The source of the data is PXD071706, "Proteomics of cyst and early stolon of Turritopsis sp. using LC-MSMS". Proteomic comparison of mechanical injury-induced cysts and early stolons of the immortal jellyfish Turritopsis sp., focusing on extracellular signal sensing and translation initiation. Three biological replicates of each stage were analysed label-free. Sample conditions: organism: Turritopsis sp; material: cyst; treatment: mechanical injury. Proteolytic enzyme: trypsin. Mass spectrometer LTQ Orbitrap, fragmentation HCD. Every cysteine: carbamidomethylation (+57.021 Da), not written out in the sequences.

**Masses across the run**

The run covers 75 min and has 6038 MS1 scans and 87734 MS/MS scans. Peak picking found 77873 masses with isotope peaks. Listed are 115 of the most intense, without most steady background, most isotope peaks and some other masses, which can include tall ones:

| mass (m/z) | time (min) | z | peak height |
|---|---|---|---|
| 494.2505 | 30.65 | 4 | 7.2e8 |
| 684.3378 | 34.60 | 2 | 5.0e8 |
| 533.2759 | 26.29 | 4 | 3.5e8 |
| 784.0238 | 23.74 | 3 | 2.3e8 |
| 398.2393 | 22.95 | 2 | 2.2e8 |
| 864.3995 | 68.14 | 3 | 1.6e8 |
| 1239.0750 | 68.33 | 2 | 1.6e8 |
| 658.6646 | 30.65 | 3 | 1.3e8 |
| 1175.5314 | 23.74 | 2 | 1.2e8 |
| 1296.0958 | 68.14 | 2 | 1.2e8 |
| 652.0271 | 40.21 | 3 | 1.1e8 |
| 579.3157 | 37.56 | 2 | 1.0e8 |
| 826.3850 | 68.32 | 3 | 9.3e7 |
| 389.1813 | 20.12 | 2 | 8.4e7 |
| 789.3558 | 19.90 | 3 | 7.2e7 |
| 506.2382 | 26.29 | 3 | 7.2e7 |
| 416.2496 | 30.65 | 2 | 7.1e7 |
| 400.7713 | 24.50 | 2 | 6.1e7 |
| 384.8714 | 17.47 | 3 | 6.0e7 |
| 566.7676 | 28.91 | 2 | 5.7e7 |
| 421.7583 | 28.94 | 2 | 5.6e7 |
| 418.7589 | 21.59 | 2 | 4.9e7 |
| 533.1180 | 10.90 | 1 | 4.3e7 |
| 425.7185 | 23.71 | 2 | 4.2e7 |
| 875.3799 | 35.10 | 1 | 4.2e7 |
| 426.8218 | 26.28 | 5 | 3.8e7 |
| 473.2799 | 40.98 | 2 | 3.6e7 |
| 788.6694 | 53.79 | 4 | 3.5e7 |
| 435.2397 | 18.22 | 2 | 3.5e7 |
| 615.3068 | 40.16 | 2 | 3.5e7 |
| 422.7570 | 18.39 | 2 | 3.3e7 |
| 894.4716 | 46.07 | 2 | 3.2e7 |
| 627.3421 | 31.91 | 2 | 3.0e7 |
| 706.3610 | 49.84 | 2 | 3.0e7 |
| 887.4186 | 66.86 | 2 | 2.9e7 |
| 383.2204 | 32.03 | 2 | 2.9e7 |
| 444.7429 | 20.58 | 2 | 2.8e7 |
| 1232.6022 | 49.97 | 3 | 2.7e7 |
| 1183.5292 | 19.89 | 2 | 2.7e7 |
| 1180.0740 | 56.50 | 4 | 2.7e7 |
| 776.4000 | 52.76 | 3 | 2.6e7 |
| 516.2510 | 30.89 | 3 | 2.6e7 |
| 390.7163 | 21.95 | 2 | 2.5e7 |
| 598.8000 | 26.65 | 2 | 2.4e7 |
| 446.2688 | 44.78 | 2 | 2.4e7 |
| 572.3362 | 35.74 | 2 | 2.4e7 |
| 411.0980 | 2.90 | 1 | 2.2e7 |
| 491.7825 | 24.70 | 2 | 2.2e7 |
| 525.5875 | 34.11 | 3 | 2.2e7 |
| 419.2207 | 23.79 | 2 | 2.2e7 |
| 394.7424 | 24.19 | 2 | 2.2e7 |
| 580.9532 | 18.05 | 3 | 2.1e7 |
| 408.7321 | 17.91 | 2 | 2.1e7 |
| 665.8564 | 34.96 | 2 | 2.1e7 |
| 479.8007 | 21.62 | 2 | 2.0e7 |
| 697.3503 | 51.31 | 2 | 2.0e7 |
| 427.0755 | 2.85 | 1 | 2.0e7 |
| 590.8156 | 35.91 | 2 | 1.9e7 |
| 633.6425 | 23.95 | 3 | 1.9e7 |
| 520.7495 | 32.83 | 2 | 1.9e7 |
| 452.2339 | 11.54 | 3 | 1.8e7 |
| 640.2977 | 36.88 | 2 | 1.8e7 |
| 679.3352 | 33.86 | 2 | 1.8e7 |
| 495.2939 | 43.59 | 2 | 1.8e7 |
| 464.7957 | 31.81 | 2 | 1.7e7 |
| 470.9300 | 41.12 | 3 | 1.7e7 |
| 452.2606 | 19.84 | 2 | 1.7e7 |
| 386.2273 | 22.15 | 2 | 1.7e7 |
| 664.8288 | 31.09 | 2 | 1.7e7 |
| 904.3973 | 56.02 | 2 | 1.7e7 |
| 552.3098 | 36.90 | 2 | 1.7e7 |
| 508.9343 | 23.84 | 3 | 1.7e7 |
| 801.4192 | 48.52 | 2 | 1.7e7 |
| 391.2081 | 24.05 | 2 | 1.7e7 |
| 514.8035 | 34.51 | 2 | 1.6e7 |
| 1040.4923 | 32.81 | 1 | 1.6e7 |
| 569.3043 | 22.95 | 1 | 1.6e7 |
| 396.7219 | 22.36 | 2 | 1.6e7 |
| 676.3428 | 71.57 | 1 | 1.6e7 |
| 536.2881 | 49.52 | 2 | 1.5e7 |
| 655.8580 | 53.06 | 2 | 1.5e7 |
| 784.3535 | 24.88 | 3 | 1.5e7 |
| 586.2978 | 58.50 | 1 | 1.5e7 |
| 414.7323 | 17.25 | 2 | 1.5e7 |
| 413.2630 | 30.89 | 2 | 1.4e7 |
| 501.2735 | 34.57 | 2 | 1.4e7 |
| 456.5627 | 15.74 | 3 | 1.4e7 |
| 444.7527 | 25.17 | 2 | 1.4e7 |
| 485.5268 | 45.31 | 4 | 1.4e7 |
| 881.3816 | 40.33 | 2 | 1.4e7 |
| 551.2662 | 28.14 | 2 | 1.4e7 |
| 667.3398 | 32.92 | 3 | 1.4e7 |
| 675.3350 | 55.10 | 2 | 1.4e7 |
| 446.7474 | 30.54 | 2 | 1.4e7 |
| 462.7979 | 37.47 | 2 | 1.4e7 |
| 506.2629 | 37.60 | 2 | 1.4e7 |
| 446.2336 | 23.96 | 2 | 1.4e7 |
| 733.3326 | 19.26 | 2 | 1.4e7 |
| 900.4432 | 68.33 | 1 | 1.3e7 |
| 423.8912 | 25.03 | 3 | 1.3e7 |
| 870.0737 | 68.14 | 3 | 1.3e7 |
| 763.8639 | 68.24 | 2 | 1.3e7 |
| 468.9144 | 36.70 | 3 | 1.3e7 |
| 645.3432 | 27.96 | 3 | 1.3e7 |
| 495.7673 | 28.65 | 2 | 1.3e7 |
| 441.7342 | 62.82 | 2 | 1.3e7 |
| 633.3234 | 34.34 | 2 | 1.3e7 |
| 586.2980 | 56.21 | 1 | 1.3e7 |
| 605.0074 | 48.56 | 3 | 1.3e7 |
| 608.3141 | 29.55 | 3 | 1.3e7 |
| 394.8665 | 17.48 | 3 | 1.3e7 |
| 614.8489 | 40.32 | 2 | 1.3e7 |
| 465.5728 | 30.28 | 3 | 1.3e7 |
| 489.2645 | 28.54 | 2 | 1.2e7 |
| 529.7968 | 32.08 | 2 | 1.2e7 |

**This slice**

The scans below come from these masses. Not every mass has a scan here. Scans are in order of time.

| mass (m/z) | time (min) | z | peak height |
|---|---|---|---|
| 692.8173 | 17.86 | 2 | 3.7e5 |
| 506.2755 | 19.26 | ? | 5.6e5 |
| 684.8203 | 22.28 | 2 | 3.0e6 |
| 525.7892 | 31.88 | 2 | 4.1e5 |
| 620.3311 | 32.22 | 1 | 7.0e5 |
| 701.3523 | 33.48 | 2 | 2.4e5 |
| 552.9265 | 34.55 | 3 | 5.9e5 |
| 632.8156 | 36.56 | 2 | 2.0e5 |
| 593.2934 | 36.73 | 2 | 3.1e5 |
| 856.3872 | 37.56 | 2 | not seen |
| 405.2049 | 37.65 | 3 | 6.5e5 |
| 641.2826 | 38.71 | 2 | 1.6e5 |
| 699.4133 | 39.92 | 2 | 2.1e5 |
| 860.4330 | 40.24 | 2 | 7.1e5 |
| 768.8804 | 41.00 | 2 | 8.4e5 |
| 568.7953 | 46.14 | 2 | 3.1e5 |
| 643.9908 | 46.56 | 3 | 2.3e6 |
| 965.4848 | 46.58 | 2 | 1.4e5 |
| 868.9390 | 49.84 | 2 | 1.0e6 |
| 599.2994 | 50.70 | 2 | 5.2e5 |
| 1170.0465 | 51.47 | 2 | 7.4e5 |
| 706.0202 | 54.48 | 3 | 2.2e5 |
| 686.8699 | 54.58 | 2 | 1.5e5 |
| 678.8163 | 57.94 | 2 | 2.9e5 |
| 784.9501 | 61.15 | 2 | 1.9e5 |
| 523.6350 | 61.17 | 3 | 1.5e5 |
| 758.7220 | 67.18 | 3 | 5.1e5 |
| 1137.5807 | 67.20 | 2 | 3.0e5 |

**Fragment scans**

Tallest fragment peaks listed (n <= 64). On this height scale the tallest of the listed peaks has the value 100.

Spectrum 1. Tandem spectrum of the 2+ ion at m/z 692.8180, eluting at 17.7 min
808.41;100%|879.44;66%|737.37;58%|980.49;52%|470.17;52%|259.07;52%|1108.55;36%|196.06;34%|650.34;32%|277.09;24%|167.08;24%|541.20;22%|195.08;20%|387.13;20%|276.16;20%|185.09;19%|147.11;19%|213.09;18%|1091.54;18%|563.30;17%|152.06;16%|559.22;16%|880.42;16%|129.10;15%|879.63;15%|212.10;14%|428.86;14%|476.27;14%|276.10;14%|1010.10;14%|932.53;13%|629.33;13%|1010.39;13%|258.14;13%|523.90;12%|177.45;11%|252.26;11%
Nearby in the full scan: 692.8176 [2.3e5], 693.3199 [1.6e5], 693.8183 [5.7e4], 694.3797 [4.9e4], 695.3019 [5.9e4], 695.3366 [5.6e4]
Call: EM(ox)QTAASSSSLEK
Estimated probability: 99%
Ion assignments:
808.41;100% y8|879.44;66% y9|737.37;58% y7|980.49;52% y10|470.17;52% unknown|259.07;52% b2-H2O|1108.55;36% y11|196.06;34% unknown|650.34;32% y6|277.09;24% b2|167.08;24% unknown|541.20;22% unknown|195.08;20% unknown|387.13;20% b3-H2O|276.16;20% y2|185.09;19% unknown|147.11;19% y1|213.09;18% b2-CH4SO|1091.54;18% y11-NH3|563.30;17% y5|152.06;16% unknown|559.22;16% b5-H2O|880.42;16% unknown|129.10;15% y1-H2O|879.63;15% unknown|212.10;14% unknown|428.86;14% unknown|476.27;14% y4|276.10;14% int M(ox)Q|1010.10;14% unknown|932.53;13% unknown|629.33;13% unknown|1010.39;13% unknown|258.14;13% y2-H2O|523.90;12% unknown|177.45;11% unknown|252.26;11% unknown

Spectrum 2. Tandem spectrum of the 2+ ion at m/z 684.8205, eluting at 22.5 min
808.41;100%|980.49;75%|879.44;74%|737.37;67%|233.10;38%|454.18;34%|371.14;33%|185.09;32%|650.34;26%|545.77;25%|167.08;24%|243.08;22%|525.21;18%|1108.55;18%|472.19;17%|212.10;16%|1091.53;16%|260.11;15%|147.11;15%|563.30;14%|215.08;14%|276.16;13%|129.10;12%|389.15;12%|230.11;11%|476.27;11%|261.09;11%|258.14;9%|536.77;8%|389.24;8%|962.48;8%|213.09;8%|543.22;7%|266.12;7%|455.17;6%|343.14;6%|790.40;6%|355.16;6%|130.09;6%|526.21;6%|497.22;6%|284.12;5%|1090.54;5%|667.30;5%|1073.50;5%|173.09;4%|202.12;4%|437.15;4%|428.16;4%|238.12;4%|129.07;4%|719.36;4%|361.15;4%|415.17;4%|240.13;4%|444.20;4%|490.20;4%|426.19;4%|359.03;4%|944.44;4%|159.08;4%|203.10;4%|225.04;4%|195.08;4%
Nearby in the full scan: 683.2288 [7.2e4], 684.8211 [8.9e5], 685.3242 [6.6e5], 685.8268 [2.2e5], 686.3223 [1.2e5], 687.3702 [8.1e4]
Against scan 1, the neutral mass is about 15.99 Da lighter. Recurring here: that scan's y4, y5, y6, y7, y8, y9, y10 and y11. Shifted by that mass: that scan's b2 to 261.09.
Call: EMQTAASSSSLEK
Estimated probability: 99%
Ion assignments:
808.41;100% y8|980.49;75% y10|879.44;74% y9|737.37;67% y7|233.10;38% a2|454.18;34% unknown|371.14;33% b3-H2O|185.09;32% unknown|650.34;26% y6|545.77;25% y11-H2O^2|167.08;24% unknown|243.08;22% b2-H2O|525.21;18% unknown|1108.55;18% y11|472.19;17% b4-H2O|212.10;16% int QT-H2O|1091.53;16% y11-NH3|260.11;15% int MQ|147.11;15% y1|563.30;14% y5|215.08;14% unknown|276.16;13% y2|129.10;12% y1-H2O|389.15;12% b3|230.11;11% int QT|476.27;11% y4|261.09;11% b2|258.14;9% y2-H2O|536.77;8% unknown|389.24;8% y3|962.48;8% y10-H2O|213.09;8% unknown|543.22;7% b5-H2O|266.12;7% unknown|455.17;6% unknown|343.14;6% unknown|790.40;6% y8-H2O|355.16;6% unknown|130.09;6% y1-NH3|526.21;6% unknown|497.22;6% unknown|284.12;5% unknown|1090.54;5% y11-H2O|667.30;5% unknown|1073.50;5% unknown|173.09;4% int TA|202.12;4% int QT-CO|437.15;4% unknown|428.16;4% unknown|238.12;4% unknown|129.07;4% unknown|719.36;4% y7-H2O|361.15;4% a3|415.17;4% unknown|240.13;4% unknown|444.20;4% unknown|490.20;4% b4|426.19;4% unknown|359.03;4% unknown|944.44;4% unknown|159.08;4% int AS|203.10;4% unknown|225.04;4% unknown|195.08;4% unknown

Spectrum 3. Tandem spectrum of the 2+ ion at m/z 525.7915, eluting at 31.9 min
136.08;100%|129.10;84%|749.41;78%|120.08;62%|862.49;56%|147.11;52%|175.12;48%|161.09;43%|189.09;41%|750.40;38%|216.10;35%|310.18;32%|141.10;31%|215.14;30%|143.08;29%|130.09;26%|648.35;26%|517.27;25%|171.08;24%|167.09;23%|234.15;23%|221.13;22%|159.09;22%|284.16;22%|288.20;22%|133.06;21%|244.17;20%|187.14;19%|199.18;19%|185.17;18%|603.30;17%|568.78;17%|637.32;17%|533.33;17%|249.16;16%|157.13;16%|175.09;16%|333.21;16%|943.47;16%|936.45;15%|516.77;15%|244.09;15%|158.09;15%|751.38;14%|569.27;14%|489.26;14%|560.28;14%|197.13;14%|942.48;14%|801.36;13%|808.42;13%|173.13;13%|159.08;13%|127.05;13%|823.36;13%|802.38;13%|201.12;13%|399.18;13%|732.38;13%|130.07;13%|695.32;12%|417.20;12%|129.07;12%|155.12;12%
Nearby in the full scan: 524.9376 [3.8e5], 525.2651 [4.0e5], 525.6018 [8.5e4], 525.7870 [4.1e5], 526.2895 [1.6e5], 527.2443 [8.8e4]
Call: STLTDSLVSK
Estimated probability: 98%
Ion assignments:
136.08;100% unknown|129.10;84% y1-H2O|749.41;78% y7|120.08;62% unknown|862.49;56% y8|147.11;52% y1|175.12;48% unknown|161.09;43% a2|189.09;41% b2|750.40;38% unknown|216.10;35% unknown|310.18;32% unknown|141.10;31% unknown|215.14;30% unknown|143.08;29% unknown|130.09;26% y1-NH3|648.35;26% y6|517.27;25% p-NH3^2|171.08;24% b2-H2O|167.09;23% unknown|234.15;23% y2|221.13;22% unknown|159.09;22% unknown|284.16;22% b3-H2O|288.20;22% unknown|133.06;21% unknown|244.17;20% unknown|187.14;19% unknown|199.18;19% unknown|185.17;18% unknown|603.30;17% unknown|568.78;17% unknown|637.32;17% unknown|533.33;17% y5|249.16;16% unknown|157.13;16% unknown|175.09;16% unknown|333.21;16% y3|943.47;16% unknown|936.45;15% unknown|516.77;15% unknown|244.09;15% unknown|158.09;15% unknown|751.38;14% unknown|569.27;14% unknown|489.26;14% unknown|560.28;14% unknown|197.13;14% unknown|942.48;14% unknown|801.36;13% unknown|808.42;13% unknown|173.13;13% unknown|159.08;13% unknown|127.05;13% unknown|823.36;13% unknown|802.38;13% unknown|201.12;13% unknown|399.18;13% unknown|732.38;13% y7-NH3|130.07;13% unknown|695.32;12% unknown|417.20;12% int LTDS|129.07;12% unknown|155.12;12% unknown

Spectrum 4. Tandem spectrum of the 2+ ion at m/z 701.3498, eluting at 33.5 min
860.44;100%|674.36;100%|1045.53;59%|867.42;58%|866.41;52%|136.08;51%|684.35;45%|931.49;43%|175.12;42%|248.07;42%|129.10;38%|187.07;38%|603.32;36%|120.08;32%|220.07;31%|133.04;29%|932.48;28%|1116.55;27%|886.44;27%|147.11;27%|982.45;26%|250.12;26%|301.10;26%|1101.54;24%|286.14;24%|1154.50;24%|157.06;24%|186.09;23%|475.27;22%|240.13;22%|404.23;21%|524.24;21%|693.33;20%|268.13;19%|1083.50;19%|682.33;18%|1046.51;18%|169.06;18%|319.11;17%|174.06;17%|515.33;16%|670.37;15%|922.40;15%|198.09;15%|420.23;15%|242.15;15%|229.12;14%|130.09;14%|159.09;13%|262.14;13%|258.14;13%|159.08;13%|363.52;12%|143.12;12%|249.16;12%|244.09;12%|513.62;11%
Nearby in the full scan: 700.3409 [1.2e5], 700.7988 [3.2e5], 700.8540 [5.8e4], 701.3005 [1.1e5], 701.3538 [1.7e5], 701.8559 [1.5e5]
Call: EGVANAWAQAGTAR
Estimated probability: 99%
Ion assignments:
860.44;100% y8|674.36;100% y7|1045.53;59% y10|867.42;58% unknown|866.41;52% unknown|136.08;51% unknown|684.35;45% unknown|931.49;43% y9|175.12;42% y1|248.07;42% unknown|129.10;38% unknown|187.07;38% b2|603.32;36% y6|120.08;32% unknown|220.07;31% unknown|133.04;29% unknown|932.48;28% unknown|1116.55;27% y11|886.44;27% unknown|147.11;27% unknown|982.45;26% unknown|250.12;26% unknown|301.10;26% unknown|1101.54;24% unknown|286.14;24% b3|1154.50;24% unknown|157.06;24% unknown|186.09;23% unknown|475.27;22% y5|240.13;22% unknown|404.23;21% y4|524.24;21% b6-H2O|693.33;20% unknown|268.13;19% b3-H2O|1083.50;19% unknown|682.33;18% unknown|1046.51;18% unknown|169.06;18% b2-H2O|319.11;17% unknown|174.06;17% unknown|515.33;16% unknown|670.37;15% unknown|922.40;15% unknown|198.09;15% unknown|420.23;15% unknown|242.15;15% unknown|229.12;14% unknown|130.09;14% unknown|159.09;13% imm W|262.14;13% unknown|258.14;13% a3|159.08;13% a2|363.52;12% unknown|143.12;12% unknown|249.16;12% unknown|244.09;12% unknown|513.62;11% unknown

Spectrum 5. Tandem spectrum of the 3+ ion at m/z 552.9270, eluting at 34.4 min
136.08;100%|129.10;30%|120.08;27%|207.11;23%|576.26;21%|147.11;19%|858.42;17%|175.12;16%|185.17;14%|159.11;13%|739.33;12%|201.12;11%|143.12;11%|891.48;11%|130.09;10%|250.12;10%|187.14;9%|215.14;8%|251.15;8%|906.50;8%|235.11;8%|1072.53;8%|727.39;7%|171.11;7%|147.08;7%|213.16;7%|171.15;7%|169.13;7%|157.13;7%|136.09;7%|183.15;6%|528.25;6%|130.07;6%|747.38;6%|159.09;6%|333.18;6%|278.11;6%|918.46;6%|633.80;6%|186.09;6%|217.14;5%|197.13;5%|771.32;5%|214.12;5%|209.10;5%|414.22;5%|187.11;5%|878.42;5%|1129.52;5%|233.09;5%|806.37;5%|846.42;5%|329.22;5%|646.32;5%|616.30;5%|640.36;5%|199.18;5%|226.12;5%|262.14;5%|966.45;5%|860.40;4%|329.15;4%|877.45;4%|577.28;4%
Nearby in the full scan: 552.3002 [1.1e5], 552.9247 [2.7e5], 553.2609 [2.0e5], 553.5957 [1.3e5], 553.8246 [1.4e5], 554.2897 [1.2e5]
Call: NYIHYNLYDQADK
Estimated probability: 99%
Ion assignments:
136.08;100% imm Y|129.10;30% y1-H2O|120.08;27% unknown|207.11;23% unknown|576.26;21% y5|147.11;19% y1|858.42;17% unknown|175.12;16% unknown|185.17;14% unknown|159.11;13% unknown|739.33;12% y6|201.12;11% unknown|143.12;11% unknown|891.48;11% unknown|130.09;10% y1-NH3|250.12;10% a2|187.14;9% unknown|215.14;8% unknown|251.15;8% unknown|906.50;8% unknown|235.11;8% unknown|1072.53;8% unknown|727.39;7% unknown|171.11;7% unknown|147.08;7% unknown|213.16;7% unknown|171.15;7% unknown|169.13;7% unknown|157.13;7% unknown|136.09;7% unknown|183.15;6% unknown|528.25;6% b4|130.07;6% unknown|747.38;6% unknown|159.09;6% unknown|333.18;6% y3|278.11;6% b2|918.46;6% b7|633.80;6% y10^2|186.09;6% unknown|217.14;5% unknown|197.13;5% unknown|771.32;5% unknown|214.12;5% unknown|209.10;5% unknown|414.22;5% int YIH|187.11;5% unknown|878.42;5% unknown|1129.52;5% y9|233.09;5% unknown|806.37;5% unknown|846.42;5% unknown|329.22;5% unknown|646.32;5% unknown|616.30;5% unknown|640.36;5% unknown|199.18;5% unknown|226.12;5% unknown|262.14;5% y2|966.45;5% y8|860.40;4% unknown|329.15;4% unknown|877.45;4% unknown|577.28;4% int YIHY

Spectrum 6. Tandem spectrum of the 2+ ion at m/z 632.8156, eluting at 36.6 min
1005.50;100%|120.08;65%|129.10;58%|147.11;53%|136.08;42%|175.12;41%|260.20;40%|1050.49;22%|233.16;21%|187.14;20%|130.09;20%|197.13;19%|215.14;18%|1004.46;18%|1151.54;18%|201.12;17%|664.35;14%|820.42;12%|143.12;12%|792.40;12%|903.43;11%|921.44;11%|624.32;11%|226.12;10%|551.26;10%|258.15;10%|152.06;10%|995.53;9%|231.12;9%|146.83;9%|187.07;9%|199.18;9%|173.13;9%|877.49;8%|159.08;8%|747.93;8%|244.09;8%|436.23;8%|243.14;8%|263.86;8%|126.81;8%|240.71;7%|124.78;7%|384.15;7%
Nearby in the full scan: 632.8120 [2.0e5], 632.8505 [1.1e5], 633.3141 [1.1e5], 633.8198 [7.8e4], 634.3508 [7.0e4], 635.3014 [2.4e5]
Call: LTEEQLDNFR
Estimated probability: 99%
Ion assignments:
1005.50;100% unknown|120.08;65% imm F|129.10;58% unknown|147.11;53% unknown|136.08;42% unknown|175.12;41% y1|260.20;40% unknown|1050.49;22% y8|233.16;21% unknown|187.14;20% a2|130.09;20% unknown|197.13;19% b2-H2O|215.14;18% b2|1004.46;18% unknown|1151.54;18% y9|201.12;17% unknown|664.35;14% y5|820.42;12% unknown|143.12;12% unknown|792.40;12% y6|903.43;11% y7-H2O|921.44;11% y7|624.32;11% unknown|226.12;10% unknown|551.26;10% y4|258.15;10% unknown|152.06;10% unknown|995.53;9% unknown|231.12;9% unknown|146.83;9% unknown|187.07;9% unknown|199.18;9% unknown|173.13;9% unknown|877.49;8% unknown|159.08;8% unknown|747.93;8% unknown|244.09;8% unknown|436.23;8% y3|243.14;8% unknown|263.86;8% unknown|126.81;8% unknown|240.71;7% unknown|124.78;7% unknown|384.15;7% unknown

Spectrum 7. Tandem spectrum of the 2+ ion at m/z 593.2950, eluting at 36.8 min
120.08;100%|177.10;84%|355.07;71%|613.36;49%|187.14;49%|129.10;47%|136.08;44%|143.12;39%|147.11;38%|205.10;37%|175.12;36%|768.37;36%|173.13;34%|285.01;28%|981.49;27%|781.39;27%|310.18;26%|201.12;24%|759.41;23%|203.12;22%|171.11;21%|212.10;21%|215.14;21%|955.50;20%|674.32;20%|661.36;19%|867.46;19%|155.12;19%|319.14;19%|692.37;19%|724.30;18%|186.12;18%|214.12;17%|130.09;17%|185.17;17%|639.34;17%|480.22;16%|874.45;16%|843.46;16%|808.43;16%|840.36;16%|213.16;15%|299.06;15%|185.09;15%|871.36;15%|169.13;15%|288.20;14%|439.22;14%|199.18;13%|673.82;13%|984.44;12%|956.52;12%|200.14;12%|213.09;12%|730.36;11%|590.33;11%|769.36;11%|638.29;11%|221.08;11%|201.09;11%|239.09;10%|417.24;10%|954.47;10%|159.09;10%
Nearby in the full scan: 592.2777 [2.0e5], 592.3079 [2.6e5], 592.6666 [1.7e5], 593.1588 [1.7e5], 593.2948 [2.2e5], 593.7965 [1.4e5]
Call: GFNVETVEYK
Estimated probability: 99%
Ion assignments:
120.08;100% imm F|177.10;84% a2|355.07;71% unknown|613.36;49% unknown|187.14;49% unknown|129.10;47% y1-H2O|136.08;44% imm Y|143.12;39% unknown|147.11;38% y1|205.10;37% b2|175.12;36% unknown|768.37;36% y6|173.13;34% unknown|285.01;28% unknown|981.49;27% y8|781.39;27% unknown|310.18;26% y2|201.12;24% unknown|759.41;23% unknown|203.12;22% unknown|171.11;21% unknown|212.10;21% unknown|215.14;21% unknown|955.50;20% unknown|674.32;20% unknown|661.36;19% unknown|867.46;19% y7|155.12;19% unknown|319.14;19% b3|692.37;19% unknown|724.30;18% unknown|186.12;18% unknown|214.12;17% unknown|130.09;17% y1-NH3|185.17;17% unknown|639.34;17% y5|480.22;16% unknown|874.45;16% unknown|843.46;16% unknown|808.43;16% unknown|840.36;16% unknown|213.16;15% unknown|299.06;15% unknown|185.09;15% unknown|871.36;15% unknown|169.13;15% unknown|288.20;14% unknown|439.22;14% y3|199.18;13% unknown|673.82;13% unknown|984.44;12% unknown|956.52;12% unknown|200.14;12% unknown|213.09;12% unknown|730.36;11% unknown|590.33;11% unknown|769.36;11% unknown|638.29;11% unknown|221.08;11% unknown|201.09;11% unknown|239.09;10% unknown|417.24;10% unknown|954.47;10% unknown|159.09;10% unknown

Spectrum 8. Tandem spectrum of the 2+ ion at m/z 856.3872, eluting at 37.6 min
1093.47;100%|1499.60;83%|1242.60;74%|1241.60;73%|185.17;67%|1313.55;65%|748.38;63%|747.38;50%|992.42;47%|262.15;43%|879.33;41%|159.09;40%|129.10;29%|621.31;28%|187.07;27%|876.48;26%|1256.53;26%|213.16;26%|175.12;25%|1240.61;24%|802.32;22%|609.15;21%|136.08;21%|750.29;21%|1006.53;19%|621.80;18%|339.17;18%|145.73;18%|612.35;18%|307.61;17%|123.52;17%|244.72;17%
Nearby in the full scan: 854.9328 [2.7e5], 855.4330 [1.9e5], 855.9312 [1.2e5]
Call: VLGEGYTLEDEEDSR
Estimated probability: 99%
Ion assignments:
1093.47;100% y9|1499.60;83% y13|1242.60;74% unknown|1241.60;73% unknown|185.17;67% a2|1313.55;65% y11|748.38;63% unknown|747.38;50% unknown|992.42;47% y8|262.15;43% y2|879.33;41% y7|159.09;40% unknown|129.10;29% unknown|621.31;28% unknown|187.07;27% int GE|876.48;26% unknown|1256.53;26% y10|213.16;26% b2|175.12;25% y1|1240.61;24% unknown|802.32;22% unknown|609.15;21% unknown|136.08;21% imm Y|750.29;21% y6|1006.53;19% unknown|621.80;18% unknown|339.17;18% unknown|145.73;18% unknown|612.35;18% unknown|307.61;17% unknown|123.52;17% unknown|244.72;17% unknown

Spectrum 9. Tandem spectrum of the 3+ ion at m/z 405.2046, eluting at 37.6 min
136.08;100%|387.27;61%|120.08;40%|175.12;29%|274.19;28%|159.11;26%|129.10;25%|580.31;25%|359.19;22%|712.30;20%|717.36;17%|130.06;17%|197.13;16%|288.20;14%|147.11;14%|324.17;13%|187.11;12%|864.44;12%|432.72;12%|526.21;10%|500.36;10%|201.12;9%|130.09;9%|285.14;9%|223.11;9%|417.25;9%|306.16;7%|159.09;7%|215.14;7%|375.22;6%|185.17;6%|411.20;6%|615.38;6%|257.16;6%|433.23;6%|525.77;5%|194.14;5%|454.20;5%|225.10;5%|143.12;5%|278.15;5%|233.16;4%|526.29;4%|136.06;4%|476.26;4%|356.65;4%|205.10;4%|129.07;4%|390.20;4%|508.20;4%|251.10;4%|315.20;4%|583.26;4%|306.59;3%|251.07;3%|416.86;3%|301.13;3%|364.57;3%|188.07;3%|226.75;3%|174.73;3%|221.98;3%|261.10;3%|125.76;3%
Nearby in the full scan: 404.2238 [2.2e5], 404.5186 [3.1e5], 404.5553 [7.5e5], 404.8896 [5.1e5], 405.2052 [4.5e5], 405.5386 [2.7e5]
Call: YSVFHYEIR
Estimated probability: 99%
Ion assignments:
136.08;100% imm Y|387.27;61% unknown|120.08;40% imm F|175.12;29% y1|274.19;28% unknown|159.11;26% int SV-CO|129.10;25% unknown|580.31;25% y4|359.19;22% y5^2|712.30;20% unknown|717.36;17% y5|130.06;17% unknown|197.13;16% unknown|288.20;14% y2|147.11;14% unknown|324.17;13% unknown|187.11;12% int SV|864.44;12% y6|432.72;12% y6^2|526.21;10% unknown|500.36;10% unknown|201.12;9% unknown|130.09;9% unknown|285.14;9% unknown|223.11;9% a2|417.25;9% y3|306.16;7% unknown|159.09;7% unknown|215.14;7% unknown|375.22;6% unknown|185.17;6% unknown|411.20;6% unknown|615.38;6% unknown|257.16;6% unknown|433.23;6% unknown|525.77;5% y8^2|194.14;5% unknown|454.20;5% unknown|225.10;5% unknown|143.12;5% unknown|278.15;5% unknown|233.16;4% unknown|526.29;4% unknown|136.06;4% unknown|476.26;4% unknown|356.65;4% unknown|205.10;4% unknown|129.07;4% unknown|390.20;4% unknown|508.20;4% unknown|251.10;4% b2|315.20;4% unknown|583.26;4% unknown|306.59;3% unknown|251.07;3% unknown|416.86;3% unknown|301.13;3% int HY|364.57;3% unknown|188.07;3% unknown|226.75;3% unknown|174.73;3% unknown|221.98;3% unknown|261.10;3% unknown|125.76;3% unknown

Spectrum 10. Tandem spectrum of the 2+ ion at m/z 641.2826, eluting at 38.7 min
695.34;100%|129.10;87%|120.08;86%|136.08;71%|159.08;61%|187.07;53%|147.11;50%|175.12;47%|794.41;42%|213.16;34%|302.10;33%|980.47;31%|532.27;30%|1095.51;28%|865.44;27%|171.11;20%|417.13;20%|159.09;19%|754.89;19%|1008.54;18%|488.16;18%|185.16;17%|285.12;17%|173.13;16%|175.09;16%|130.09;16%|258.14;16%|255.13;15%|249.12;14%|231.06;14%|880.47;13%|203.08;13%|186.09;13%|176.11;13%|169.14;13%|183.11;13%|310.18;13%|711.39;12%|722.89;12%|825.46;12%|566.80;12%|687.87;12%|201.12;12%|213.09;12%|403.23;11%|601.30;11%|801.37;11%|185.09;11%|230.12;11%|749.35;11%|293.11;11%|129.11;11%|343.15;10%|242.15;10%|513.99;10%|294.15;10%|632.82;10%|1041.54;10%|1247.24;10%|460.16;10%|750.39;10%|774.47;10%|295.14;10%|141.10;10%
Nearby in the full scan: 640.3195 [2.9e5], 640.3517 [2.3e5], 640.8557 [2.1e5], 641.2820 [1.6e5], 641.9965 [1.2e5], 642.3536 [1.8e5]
Call: DADDAVYELDR
Estimated probability: 99%
Ion assignments:
695.34;100% y5|129.10;87% unknown|120.08;86% unknown|136.08;71% imm Y|159.08;61% a2|187.07;53% b2|147.11;50% unknown|175.12;47% y1|794.41;42% y6|213.16;34% unknown|302.10;33% b3|980.47;31% y8|532.27;30% y4|1095.51;28% y9|865.44;27% y7|171.11;20% int AV|417.13;20% b4|159.09;19% unknown|754.89;19% unknown|1008.54;18% unknown|488.16;18% b5|185.16;17% unknown|285.12;17% unknown|173.13;16% unknown|175.09;16% unknown|130.09;16% unknown|258.14;16% unknown|255.13;15% unknown|249.12;14% unknown|231.06;14% int DD|880.47;13% unknown|203.08;13% unknown|186.09;13% unknown|176.11;13% unknown|169.14;13% unknown|183.11;13% unknown|310.18;13% unknown|711.39;12% unknown|722.89;12% unknown|825.46;12% unknown|566.80;12% unknown|687.87;12% unknown|201.12;12% unknown|213.09;12% unknown|403.23;11% y3|601.30;11% unknown|801.37;11% unknown|185.09;11% unknown|230.12;11% unknown|749.35;11% unknown|293.11;11% int YE|129.11;11% imm R|343.15;10% unknown|242.15;10% unknown|513.99;10% unknown|294.15;10% unknown|632.82;10% unknown|1041.54;10% unknown|1247.24;10% unknown|460.16;10% unknown|750.39;10% unknown|774.47;10% unknown|295.14;10% unknown|141.10;10% unknown

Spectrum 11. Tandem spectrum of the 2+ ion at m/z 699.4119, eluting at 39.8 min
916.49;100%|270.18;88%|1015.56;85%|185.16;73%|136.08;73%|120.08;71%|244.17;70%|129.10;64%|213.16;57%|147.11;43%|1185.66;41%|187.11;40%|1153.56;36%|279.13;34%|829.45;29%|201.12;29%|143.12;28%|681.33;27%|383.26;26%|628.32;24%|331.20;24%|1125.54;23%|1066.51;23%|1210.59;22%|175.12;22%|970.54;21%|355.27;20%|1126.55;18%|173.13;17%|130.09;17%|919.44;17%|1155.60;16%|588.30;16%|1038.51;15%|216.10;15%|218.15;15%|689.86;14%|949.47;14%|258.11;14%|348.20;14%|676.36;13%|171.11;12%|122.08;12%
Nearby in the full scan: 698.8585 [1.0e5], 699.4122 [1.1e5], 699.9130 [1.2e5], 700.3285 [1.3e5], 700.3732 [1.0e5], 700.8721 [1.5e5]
Call: IVGIVSGALNNAAAK
Estimated probability: 99%
Ion assignments:
916.49;100% y10|270.18;88% b3|1015.56;85% y11|185.16;73% a2|136.08;73% unknown|120.08;71% unknown|244.17;70% unknown|129.10;64% y1-H2O|213.16;57% b2|147.11;43% y1|1185.66;41% y13|187.11;40% int VS|1153.56;36% unknown|279.13;34% unknown|829.45;29% y9|201.12;29% y2-NH3|143.12;28% int GI-CO|681.33;27% unknown|383.26;26% b4|628.32;24% unknown|331.20;24% unknown|1125.54;23% unknown|1066.51;23% unknown|1210.59;22% unknown|175.12;22% unknown|970.54;21% unknown|355.27;20% a4|1126.55;18% unknown|173.13;17% unknown|130.09;17% y1-NH3|919.44;17% unknown|1155.60;16% unknown|588.30;16% y6|1038.51;15% unknown|216.10;15% int SGA|218.15;15% y2|689.86;14% unknown|949.47;14% unknown|258.11;14% unknown|348.20;14% unknown|676.36;13% unknown|171.11;12% int GI|122.08;12% unknown

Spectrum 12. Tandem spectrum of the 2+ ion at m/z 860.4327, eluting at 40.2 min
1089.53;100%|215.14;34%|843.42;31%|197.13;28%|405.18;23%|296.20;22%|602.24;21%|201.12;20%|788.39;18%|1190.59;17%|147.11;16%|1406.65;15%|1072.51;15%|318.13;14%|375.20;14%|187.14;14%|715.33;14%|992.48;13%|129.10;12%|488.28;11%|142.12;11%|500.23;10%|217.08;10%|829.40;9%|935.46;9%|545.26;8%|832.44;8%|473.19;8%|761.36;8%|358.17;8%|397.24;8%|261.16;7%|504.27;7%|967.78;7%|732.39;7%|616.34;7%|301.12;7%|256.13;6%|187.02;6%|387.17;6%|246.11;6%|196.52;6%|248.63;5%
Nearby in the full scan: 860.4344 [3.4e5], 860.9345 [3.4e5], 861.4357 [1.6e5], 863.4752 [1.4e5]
Call: LTVTDTPGFGDQINNK
Estimated probability: 99%
Ion assignments:
1089.53;100% y10|215.14;34% b2|843.42;31% unknown|197.13;28% b2-H2O|405.18;23% unknown|296.20;22% b3-H2O|602.24;21% unknown|201.12;20% int TV|788.39;18% y7|1190.59;17% y11|147.11;16% y1|1406.65;15% y13|1072.51;15% y10-NH3|318.13;14% int TDT|375.20;14% y3|187.14;14% a2|715.33;14% unknown|992.48;13% y9|129.10;12% y1-H2O|488.28;11% y4|142.12;11% unknown|500.23;10% unknown|217.08;10% int TD|829.40;9% unknown|935.46;9% y8|545.26;8% y10^2|832.44;8% unknown|473.19;8% unknown|761.36;8% unknown|358.17;8% unknown|397.24;8% b4-H2O|261.16;7% y2|504.27;7% unknown|967.78;7% unknown|732.39;7% unknown|616.34;7% y5|301.12;7% int GDQ|256.13;6% int TPG|187.02;6% unknown|387.17;6% unknown|246.11;6% unknown|196.52;6% unknown|248.63;5% unknown

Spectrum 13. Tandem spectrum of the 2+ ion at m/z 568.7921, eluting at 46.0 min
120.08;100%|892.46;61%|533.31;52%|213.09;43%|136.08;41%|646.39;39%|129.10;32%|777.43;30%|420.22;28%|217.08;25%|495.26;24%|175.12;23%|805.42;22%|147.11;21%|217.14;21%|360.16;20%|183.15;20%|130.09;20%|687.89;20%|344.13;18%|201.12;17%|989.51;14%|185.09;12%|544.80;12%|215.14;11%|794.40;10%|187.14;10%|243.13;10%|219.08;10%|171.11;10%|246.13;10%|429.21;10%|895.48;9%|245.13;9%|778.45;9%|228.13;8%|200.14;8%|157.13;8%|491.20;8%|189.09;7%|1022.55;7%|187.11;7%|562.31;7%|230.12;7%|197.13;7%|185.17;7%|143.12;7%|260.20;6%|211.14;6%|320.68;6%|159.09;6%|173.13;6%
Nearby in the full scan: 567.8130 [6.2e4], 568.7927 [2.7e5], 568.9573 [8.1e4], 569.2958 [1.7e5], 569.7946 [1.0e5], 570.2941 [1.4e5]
Call: FPDMILSASR
Estimated probability: 99%
Ion assignments:
120.08;100% imm F|892.46;61% y8|533.31;52% y5|213.09;43% int PD|136.08;41% unknown|646.39;39% y6|129.10;32% unknown|777.43;30% y7|420.22;28% y4|217.08;25% unknown|495.26;24% y9^2|175.12;23% y1|805.42;22% unknown|147.11;21% unknown|217.14;21% a2|360.16;20% b3|183.15;20% unknown|130.09;20% unknown|687.89;20% unknown|344.13;18% int PDM|201.12;17% int LS|989.51;14% y9|185.09;12% int PD-CO|544.80;12% unknown|215.14;11% unknown|794.40;10% unknown|187.14;10% unknown|243.13;10% unknown|219.08;10% unknown|171.11;10% unknown|246.13;10% unknown|429.21;10% unknown|895.48;9% unknown|245.13;9% b2|778.45;9% unknown|228.13;8% unknown|200.14;8% unknown|157.13;8% unknown|491.20;8% b4|189.09;7% unknown|1022.55;7% unknown|187.11;7% unknown|562.31;7% unknown|230.12;7% unknown|197.13;7% unknown|185.17;7% unknown|143.12;7% unknown|260.20;6% unknown|211.14;6% unknown|320.68;6% unknown|159.09;6% unknown|173.13;6% int LS-CO

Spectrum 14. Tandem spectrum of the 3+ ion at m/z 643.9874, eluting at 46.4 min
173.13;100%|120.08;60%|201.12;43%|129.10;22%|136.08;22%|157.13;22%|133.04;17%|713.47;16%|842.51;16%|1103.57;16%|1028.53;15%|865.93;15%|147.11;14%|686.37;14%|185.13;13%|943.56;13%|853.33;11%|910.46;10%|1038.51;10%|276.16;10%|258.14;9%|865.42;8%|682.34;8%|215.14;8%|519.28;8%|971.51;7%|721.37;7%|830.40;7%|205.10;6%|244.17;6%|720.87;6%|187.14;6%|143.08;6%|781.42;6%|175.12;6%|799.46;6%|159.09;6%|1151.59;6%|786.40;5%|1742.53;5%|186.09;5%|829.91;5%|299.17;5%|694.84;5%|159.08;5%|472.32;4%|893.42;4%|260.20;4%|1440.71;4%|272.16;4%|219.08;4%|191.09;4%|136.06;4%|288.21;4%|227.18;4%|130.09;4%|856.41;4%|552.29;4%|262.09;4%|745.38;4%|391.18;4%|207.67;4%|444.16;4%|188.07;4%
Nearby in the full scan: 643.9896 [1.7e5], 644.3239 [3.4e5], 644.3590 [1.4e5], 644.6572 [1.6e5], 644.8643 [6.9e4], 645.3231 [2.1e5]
Call: SLASMSTTLQEVYKDEK
Estimated probability: 99%
Ion assignments:
173.13;100% a2|120.08;60% unknown|201.12;43% b2|129.10;22% y1-H2O|136.08;22% imm Y|157.13;22% int LA-CO|133.04;17% unknown|713.47;16% unknown|842.51;16% unknown|1103.57;16% unknown|1028.53;15% unknown|865.93;15% unknown|147.11;14% y1|686.37;14% unknown|185.13;13% int LA|943.56;13% unknown|853.33;11% unknown|910.46;10% y7|1038.51;10% y8|276.16;10% y2|258.14;9% y2-H2O|865.42;8% y15^2|682.34;8% y5|215.14;8% int TL|519.28;8% y4|971.51;7% unknown|721.37;7% y12^2+i|830.40;7% unknown|205.10;6% unknown|244.17;6% a3|720.87;6% y12^2|187.14;6% int TL-CO|143.08;6% unknown|781.42;6% y6|175.12;6% unknown|799.46;6% unknown|159.09;6% unknown|1151.59;6% y9|786.40;5% unknown|1742.53;5% unknown|186.09;5% unknown|829.91;5% y14^2|299.17;5% unknown|694.84;5% unknown|159.08;5% int AS|472.32;4% unknown|893.42;4% y7-NH3|260.20;4% unknown|1440.71;4% y12|272.16;4% b3|219.08;4% int SM|191.09;4% int SM-CO|136.06;4% unknown|288.21;4% unknown|227.18;4% unknown|130.09;4% y1-NH3|856.41;4% y15-H2O^2|552.29;4% unknown|262.09;4% unknown|745.38;4% unknown|391.18;4% y3|207.67;4% unknown|444.16;4% unknown|188.07;4% unknown

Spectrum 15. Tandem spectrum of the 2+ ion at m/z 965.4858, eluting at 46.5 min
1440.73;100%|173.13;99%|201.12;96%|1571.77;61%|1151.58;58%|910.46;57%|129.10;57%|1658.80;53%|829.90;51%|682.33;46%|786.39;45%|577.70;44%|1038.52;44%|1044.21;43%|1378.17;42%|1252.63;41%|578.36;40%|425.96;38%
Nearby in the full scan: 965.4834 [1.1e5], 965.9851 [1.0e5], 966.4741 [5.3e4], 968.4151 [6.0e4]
The same neutral mass as scan 14, at another charge and at about the same time. The peaks in common include scan 14's b2, y5, y7, y8, y9, y12 and y14^2.
Call: SLASMSTTLQEVYKDEK
Estimated probability: 99%
Ion assignments:
1440.73;100% y12|173.13;99% a2|201.12;96% b2|1571.77;61% y13|1151.58;58% y9|910.46;57% y7|129.10;57% y1-H2O|1658.80;53% y14|829.90;51% y14^2|682.33;46% y5|786.39;45% y13^2|577.70;44% unknown|1038.52;44% y8|1044.21;43% unknown|1378.17;42% unknown|1252.63;41% y10|578.36;40% unknown|425.96;38% unknown

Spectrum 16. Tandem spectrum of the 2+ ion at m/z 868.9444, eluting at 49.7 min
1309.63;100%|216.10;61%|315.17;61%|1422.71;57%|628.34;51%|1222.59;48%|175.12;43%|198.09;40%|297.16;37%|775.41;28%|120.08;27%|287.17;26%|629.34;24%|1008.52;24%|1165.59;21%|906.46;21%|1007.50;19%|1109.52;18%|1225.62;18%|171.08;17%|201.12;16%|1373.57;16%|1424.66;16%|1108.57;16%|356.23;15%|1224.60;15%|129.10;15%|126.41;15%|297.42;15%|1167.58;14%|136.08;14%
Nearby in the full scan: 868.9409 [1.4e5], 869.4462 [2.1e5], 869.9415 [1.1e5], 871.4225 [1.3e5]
Call: NTVLSGGTTMFPGIADR
Estimated probability: 99%
Ion assignments:
1309.63;100% y13|216.10;61% b2|315.17;61% b3|1422.71;57% y14|628.34;51% y6|1222.59;48% y12|175.12;43% y1|198.09;40% b2-H2O|297.16;37% b3-H2O|775.41;28% y7|120.08;27% imm F|287.17;26% a3|629.34;24% b7|1008.52;24% unknown|1165.59;21% y11|906.46;21% y8|1007.50;19% y9|1109.52;18% b11|1225.62;18% unknown|171.08;17% unknown|201.12;16% int TV|1373.57;16% unknown|1424.66;16% unknown|1108.57;16% y10|356.23;15% unknown|1224.60;15% unknown|129.10;15% unknown|126.41;15% unknown|297.42;15% unknown|1167.58;14% unknown|136.08;14% unknown

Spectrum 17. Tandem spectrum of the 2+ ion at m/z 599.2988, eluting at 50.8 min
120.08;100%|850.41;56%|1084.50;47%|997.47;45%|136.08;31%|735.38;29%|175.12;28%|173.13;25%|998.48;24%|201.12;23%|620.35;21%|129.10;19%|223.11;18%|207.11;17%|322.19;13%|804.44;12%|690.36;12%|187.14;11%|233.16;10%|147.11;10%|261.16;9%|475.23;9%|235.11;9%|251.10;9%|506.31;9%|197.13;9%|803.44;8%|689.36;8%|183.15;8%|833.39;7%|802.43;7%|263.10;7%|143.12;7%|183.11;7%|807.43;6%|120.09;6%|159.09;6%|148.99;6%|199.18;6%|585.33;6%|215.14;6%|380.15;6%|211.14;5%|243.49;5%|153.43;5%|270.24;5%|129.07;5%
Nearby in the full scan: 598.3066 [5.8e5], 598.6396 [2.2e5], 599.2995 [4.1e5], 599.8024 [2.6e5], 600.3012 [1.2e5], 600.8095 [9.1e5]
Call: LSFDDNALFR
Estimated probability: 99%
Ion assignments:
120.08;100% imm F|850.41;56% y7|1084.50;47% y9|997.47;45% y8|136.08;31% unknown|735.38;29% y6|175.12;28% y1|173.13;25% a2|998.48;24% unknown|201.12;23% b2|620.35;21% y5|129.10;19% unknown|223.11;18% unknown|207.11;17% int SF-CO|322.19;13% y2|804.44;12% unknown|690.36;12% unknown|187.14;11% unknown|233.16;10% int LF-CO|147.11;10% unknown|261.16;9% int LF|475.23;9% unknown|235.11;9% int SF|251.10;9% unknown|506.31;9% y4|197.13;9% unknown|803.44;8% unknown|689.36;8% unknown|183.15;8% unknown|833.39;7% y7-NH3|802.43;7% unknown|263.10;7% int FD|143.12;7% unknown|183.11;7% b2-H2O|807.43;6% unknown|120.09;6% unknown|159.09;6% unknown|148.99;6% unknown|199.18;6% unknown|585.33;6% unknown|215.14;6% unknown|380.15;6% unknown|211.14;5% unknown|243.49;5% unknown|153.43;5% unknown|270.24;5% unknown|129.07;5% unknown

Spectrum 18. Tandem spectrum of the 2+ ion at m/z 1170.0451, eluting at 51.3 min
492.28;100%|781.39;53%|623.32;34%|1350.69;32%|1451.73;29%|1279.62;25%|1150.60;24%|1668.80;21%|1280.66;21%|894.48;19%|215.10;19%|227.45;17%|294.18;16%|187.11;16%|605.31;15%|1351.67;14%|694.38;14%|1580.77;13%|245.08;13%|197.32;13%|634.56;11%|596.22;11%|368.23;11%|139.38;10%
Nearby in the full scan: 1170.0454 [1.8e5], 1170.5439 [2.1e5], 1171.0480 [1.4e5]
Call: unknown

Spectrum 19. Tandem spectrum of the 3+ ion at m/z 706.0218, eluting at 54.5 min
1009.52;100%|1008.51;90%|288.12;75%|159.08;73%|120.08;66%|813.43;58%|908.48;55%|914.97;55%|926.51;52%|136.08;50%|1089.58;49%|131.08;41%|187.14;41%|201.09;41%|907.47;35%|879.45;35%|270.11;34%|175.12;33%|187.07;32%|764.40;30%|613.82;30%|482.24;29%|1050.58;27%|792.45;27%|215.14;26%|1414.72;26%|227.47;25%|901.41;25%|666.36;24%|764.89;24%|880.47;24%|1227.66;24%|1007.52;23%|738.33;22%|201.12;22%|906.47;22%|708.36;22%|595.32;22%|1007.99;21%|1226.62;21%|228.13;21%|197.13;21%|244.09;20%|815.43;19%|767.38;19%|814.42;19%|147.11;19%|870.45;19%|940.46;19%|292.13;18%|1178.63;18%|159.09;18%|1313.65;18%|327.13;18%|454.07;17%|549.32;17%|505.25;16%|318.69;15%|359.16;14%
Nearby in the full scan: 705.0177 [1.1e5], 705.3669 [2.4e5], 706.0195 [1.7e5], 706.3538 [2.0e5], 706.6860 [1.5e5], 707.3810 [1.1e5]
Call: TGEAETITSHYLFALGSYR
Estimated probability: 99%
Ion assignments:
1009.52;100% unknown|1008.51;90% unknown|288.12;75% b3|159.08;73% b2|120.08;66% imm F|813.43;58% y7|908.48;55% unknown|914.97;55% y16^2|926.51;52% y8|136.08;50% imm Y|1089.58;49% y9|131.08;41% a2|187.14;41% int TI-CO|201.09;41% int EA|907.47;35% unknown|879.45;35% y15^2|270.11;34% b3-H2O|175.12;33% y1|187.07;32% int GE|764.40;30% y13^2|613.82;30% y10^2|482.24;29% y4|1050.58;27% unknown|792.45;27% unknown|215.14;26% int TI|1414.72;26% y12|227.47;25% unknown|901.41;25% unknown|666.36;24% y6|764.89;24% unknown|880.47;24% unknown|1227.66;24% unknown|1007.52;23% unknown|738.33;22% unknown|201.12;22% unknown|906.47;22% y16-NH3^2|708.36;22% unknown|595.32;22% y5|1007.99;21% y18^2|1226.62;21% y10|228.13;21% unknown|197.13;21% int TI-H2O|244.09;20% unknown|815.43;19% unknown|767.38;19% unknown|814.42;19% unknown|147.11;19% unknown|870.45;19% y15-H2O^2|940.46;19% unknown|292.13;18% unknown|1178.63;18% unknown|159.09;18% unknown|1313.65;18% y11|327.13;18% unknown|454.07;17% unknown|549.32;17% unknown|505.25;16% unknown|318.69;15% unknown|359.16;14% b4

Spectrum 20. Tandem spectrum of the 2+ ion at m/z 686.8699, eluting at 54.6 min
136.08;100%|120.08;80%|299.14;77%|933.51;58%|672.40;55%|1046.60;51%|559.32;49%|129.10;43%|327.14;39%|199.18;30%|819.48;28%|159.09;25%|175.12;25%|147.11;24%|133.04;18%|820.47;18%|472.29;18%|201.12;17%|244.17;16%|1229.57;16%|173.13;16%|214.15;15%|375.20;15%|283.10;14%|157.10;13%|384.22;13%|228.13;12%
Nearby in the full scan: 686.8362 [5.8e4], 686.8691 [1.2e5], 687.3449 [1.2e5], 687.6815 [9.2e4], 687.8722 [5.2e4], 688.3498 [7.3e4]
Call: YYLNFISPISR
Estimated probability: 99%
Ion assignments:
136.08;100% imm Y|120.08;80% imm F|299.14;77% a2|933.51;58% y8|672.40;55% y6|1046.60;51% y9|559.32;49% y5|129.10;43% unknown|327.14;39% b2|199.18;30% unknown|819.48;28% y7|159.09;25% unknown|175.12;25% y1|147.11;24% unknown|133.04;18% unknown|820.47;18% unknown|472.29;18% y4|201.12;17% int IS|244.17;16% unknown|1229.57;16% unknown|173.13;16% int IS-CO|214.15;15% unknown|375.20;15% unknown|283.10;14% unknown|157.10;13% unknown|384.22;13% unknown|228.13;12% int LN

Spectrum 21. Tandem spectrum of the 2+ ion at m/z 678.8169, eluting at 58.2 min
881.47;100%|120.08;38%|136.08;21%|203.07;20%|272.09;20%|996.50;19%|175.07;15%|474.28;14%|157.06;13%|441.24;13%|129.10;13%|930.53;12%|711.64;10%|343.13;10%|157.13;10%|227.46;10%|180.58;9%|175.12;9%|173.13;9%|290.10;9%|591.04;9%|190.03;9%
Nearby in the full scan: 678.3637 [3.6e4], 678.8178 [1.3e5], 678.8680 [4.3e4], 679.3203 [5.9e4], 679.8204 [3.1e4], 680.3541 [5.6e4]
Call: SDSADPFYWLR
Estimated probability: 99%
Ion assignments:
881.47;100% y6|120.08;38% imm F|136.08;21% imm Y|203.07;20% b2|272.09;20% b3-H2O|996.50;19% y7|175.07;15% a2|474.28;14% y3|157.06;13% unknown|441.24;13% y6^2|129.10;13% unknown|930.53;12% unknown|711.64;10% unknown|343.13;10% b4-H2O|157.13;10% unknown|227.46;10% unknown|180.58;9% unknown|175.12;9% y1|173.13;9% unknown|290.10;9% b3|591.04;9% unknown|190.03;9% unknown

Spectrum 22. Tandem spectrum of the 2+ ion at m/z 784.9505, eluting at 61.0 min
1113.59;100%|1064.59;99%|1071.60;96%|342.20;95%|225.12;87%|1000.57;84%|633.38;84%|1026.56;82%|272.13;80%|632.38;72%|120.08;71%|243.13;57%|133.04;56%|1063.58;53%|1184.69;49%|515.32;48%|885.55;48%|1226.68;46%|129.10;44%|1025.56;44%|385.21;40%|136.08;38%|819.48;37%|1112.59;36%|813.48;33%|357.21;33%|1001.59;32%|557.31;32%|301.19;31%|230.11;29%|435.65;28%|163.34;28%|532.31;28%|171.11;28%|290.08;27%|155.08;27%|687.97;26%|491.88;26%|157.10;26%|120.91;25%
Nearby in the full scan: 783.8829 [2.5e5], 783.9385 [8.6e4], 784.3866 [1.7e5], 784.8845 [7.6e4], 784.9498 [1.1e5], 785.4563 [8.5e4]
Call: GVDLLADTVAVTLGPK
Estimated probability: 99%
Ion assignments:
1113.59;100% unknown|1064.59;99% unknown|1071.60;96% y11|342.20;95% int DLL|225.12;87% unknown|1000.57;84% y10|633.38;84% unknown|1026.56;82% unknown|272.13;80% b3|632.38;72% unknown|120.08;71% unknown|243.13;57% unknown|133.04;56% unknown|1063.58;53% unknown|1184.69;49% y12|515.32;48% y5|885.55;48% y9|1226.68;46% unknown|129.10;44% a2|1025.56;44% unknown|385.21;40% b4|136.08;38% unknown|819.48;37% unknown|1112.59;36% unknown|813.48;33% unknown|357.21;33% a4|1001.59;32% unknown|557.31;32% unknown|301.19;31% y3|230.11;29% unknown|435.65;28% unknown|163.34;28% unknown|532.31;28% unknown|171.11;28% unknown|290.08;27% unknown|155.08;27% unknown|687.97;26% unknown|491.88;26% unknown|157.10;26% b2|120.91;25% unknown

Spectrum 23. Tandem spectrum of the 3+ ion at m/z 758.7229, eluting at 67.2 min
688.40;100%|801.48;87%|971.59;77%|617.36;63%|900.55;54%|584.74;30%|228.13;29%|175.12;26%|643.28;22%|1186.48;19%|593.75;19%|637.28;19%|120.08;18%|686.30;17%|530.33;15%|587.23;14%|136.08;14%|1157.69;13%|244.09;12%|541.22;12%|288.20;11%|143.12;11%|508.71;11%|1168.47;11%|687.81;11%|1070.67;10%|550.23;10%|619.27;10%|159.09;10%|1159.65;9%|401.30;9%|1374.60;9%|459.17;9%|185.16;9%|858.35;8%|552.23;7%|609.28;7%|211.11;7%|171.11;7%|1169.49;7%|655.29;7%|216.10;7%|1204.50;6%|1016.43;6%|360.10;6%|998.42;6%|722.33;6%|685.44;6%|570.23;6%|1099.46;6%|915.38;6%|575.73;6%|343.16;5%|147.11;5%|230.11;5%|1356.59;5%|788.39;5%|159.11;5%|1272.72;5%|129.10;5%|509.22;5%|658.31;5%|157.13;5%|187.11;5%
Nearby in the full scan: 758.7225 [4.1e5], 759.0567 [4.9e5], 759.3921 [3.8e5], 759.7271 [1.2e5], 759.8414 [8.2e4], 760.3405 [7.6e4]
Call: VQDDEVGDGTTSVAVLASELLR
Estimated probability: 99%
Ion assignments:
688.40;100% y6|801.48;87% y7|971.59;77% y9|617.36;63% y5|900.55;54% y8|584.74;30% unknown|228.13;29% b2|175.12;26% y1|643.28;22% unknown|1186.48;19% b12-H2O|593.75;19% unknown|637.28;19% unknown|120.08;18% unknown|686.30;17% b6|530.33;15% y4|587.23;14% b5|136.08;14% unknown|1157.69;13% y11|244.09;12% int QD|541.22;12% unknown|288.20;11% y2|143.12;11% int VA-CO|508.71;11% unknown|1168.47;11% unknown|687.81;11% unknown|1070.67;10% y10|550.23;10% unknown|619.27;10% unknown|159.09;10% unknown|1159.65;9% unknown|401.30;9% unknown|1374.60;9% b14|459.17;9% int DDEV|185.16;9% unknown|858.35;8% b8|552.23;7% unknown|609.28;7% unknown|211.11;7% b2-NH3|171.11;7% int VA|1169.49;7% unknown|655.29;7% unknown|216.10;7% int QD-CO|1204.50;6% b12|1016.43;6% b10|360.10;6% int DDE|998.42;6% b10-H2O|722.33;6% unknown|685.44;6% unknown|570.23;6% unknown|1099.46;6% b11-H2O|915.38;6% b9|575.73;6% unknown|343.16;5% b3|147.11;5% unknown|230.11;5% unknown|1356.59;5% b14-H2O|788.39;5% unknown|159.11;5% int SV-CO|1272.72;5% unknown|129.10;5% unknown|509.22;5% unknown|658.31;5% a6|157.13;5% unknown|187.11;5% int SV

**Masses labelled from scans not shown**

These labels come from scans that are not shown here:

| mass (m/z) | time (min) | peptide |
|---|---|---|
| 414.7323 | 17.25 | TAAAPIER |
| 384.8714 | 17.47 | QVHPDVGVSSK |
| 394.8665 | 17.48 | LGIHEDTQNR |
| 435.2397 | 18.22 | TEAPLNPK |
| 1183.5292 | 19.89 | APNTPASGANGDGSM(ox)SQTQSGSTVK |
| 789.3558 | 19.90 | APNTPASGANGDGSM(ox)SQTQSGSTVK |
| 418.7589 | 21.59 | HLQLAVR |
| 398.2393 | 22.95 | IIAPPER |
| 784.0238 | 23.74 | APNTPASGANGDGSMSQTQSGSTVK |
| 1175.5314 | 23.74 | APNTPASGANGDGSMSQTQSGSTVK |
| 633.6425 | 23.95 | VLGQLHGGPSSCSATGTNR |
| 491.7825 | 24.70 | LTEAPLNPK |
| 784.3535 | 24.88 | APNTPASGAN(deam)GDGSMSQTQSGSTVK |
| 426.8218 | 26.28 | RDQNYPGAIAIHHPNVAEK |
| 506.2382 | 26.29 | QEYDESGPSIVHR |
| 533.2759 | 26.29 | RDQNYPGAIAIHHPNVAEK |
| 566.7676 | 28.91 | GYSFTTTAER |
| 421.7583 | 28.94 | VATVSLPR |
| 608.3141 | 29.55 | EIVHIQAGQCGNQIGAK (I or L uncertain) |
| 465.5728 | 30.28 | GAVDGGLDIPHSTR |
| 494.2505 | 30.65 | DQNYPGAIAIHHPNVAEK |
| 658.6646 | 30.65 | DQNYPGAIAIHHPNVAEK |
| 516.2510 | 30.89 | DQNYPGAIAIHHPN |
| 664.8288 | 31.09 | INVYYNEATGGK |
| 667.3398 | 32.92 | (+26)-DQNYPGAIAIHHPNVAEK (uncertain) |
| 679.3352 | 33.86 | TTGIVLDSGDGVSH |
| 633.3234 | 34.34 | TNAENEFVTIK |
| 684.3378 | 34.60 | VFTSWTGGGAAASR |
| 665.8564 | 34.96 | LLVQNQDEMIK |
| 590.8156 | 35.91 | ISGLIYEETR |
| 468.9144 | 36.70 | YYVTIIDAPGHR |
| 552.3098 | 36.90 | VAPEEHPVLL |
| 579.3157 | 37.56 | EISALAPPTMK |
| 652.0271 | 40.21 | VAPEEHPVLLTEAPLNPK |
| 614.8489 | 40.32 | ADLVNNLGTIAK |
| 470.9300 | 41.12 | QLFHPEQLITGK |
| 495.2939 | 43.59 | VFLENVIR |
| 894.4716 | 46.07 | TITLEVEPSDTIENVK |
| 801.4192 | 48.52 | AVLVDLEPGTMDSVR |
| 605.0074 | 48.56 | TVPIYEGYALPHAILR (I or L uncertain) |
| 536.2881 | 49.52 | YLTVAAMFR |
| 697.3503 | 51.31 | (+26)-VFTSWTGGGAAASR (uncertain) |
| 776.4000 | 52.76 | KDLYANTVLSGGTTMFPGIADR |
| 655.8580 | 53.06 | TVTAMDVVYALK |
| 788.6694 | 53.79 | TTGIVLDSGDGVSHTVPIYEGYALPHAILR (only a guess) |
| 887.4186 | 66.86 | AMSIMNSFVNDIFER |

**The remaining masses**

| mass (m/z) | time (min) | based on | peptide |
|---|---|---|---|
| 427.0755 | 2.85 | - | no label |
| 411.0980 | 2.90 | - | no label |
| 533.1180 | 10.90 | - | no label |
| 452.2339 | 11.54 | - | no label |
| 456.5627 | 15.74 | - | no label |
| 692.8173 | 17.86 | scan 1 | EM(ox)QTAASSSSLEK |
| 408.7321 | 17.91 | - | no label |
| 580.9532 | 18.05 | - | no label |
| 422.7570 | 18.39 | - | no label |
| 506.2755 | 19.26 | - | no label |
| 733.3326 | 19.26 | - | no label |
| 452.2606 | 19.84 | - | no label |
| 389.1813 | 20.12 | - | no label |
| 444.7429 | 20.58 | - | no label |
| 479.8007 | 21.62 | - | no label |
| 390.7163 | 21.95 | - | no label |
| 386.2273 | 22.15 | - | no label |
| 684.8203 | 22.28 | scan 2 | EMQTAASSSSLEK |
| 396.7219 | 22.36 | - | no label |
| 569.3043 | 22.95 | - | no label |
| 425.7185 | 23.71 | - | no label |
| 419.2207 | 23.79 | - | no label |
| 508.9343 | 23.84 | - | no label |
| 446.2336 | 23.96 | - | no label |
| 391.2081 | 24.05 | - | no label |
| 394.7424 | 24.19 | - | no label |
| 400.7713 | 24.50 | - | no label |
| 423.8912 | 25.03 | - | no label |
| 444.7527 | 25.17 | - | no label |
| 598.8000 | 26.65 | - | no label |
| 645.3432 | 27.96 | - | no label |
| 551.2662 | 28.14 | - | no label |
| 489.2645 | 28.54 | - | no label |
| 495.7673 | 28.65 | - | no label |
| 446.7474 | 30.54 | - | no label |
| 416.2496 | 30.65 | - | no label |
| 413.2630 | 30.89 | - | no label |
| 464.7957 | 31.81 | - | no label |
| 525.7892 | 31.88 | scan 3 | STLTDSLVSK |
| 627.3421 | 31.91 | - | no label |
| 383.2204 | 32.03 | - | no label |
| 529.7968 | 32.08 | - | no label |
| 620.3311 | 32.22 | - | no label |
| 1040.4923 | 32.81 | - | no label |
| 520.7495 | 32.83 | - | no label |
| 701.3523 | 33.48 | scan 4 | EGVANAWAQAGTAR |
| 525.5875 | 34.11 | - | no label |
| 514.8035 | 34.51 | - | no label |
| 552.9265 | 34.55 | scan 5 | NYIHYNLYDQADK |
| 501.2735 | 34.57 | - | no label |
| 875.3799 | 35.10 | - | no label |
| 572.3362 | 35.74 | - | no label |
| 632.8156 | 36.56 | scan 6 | LTEEQLDNFR |
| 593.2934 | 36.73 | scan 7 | GFNVETVEYK |
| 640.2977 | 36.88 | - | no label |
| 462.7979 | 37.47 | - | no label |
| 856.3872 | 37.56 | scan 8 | VLGEGYTLEDEEDSR |
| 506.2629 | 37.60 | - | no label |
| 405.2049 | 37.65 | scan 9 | YSVFHYEIR |
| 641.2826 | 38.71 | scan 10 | DADDAVYELDR |
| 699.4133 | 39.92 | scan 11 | IVGIVSGALNNAAAK |
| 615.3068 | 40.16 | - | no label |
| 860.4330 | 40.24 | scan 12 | LTVTDTPGFGDQINNK |
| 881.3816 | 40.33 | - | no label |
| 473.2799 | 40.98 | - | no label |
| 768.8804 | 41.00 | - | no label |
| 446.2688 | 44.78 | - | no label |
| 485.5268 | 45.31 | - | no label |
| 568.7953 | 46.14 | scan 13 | FPDMILSASR |
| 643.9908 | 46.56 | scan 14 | SLASMSTTLQEVYKDEK |
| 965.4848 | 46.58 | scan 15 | SLASMSTTLQEVYKDEK |
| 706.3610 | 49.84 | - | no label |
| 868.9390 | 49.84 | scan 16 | NTVLSGGTTMFPGIADR |
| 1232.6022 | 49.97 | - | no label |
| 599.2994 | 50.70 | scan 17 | LSFDDNALFR |
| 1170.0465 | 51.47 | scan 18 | no label |
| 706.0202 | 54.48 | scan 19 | TGEAETITSHYLFALGSYR |
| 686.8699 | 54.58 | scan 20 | YYLNFISPISR |
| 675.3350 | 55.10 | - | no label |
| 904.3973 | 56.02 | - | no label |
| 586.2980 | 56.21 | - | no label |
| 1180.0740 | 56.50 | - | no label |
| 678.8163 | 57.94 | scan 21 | SDSADPFYWLR |
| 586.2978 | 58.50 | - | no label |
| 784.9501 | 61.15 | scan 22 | GVDLLADTVAVTLGPK |
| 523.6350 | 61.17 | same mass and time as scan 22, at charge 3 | GVDLLADTVAVTLGPK |
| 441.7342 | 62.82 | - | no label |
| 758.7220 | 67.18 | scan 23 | VQDDEVGDGTTSVAVLASELLR |
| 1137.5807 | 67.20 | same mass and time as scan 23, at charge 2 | VQDDEVGDGTTSVAVLASELLR |
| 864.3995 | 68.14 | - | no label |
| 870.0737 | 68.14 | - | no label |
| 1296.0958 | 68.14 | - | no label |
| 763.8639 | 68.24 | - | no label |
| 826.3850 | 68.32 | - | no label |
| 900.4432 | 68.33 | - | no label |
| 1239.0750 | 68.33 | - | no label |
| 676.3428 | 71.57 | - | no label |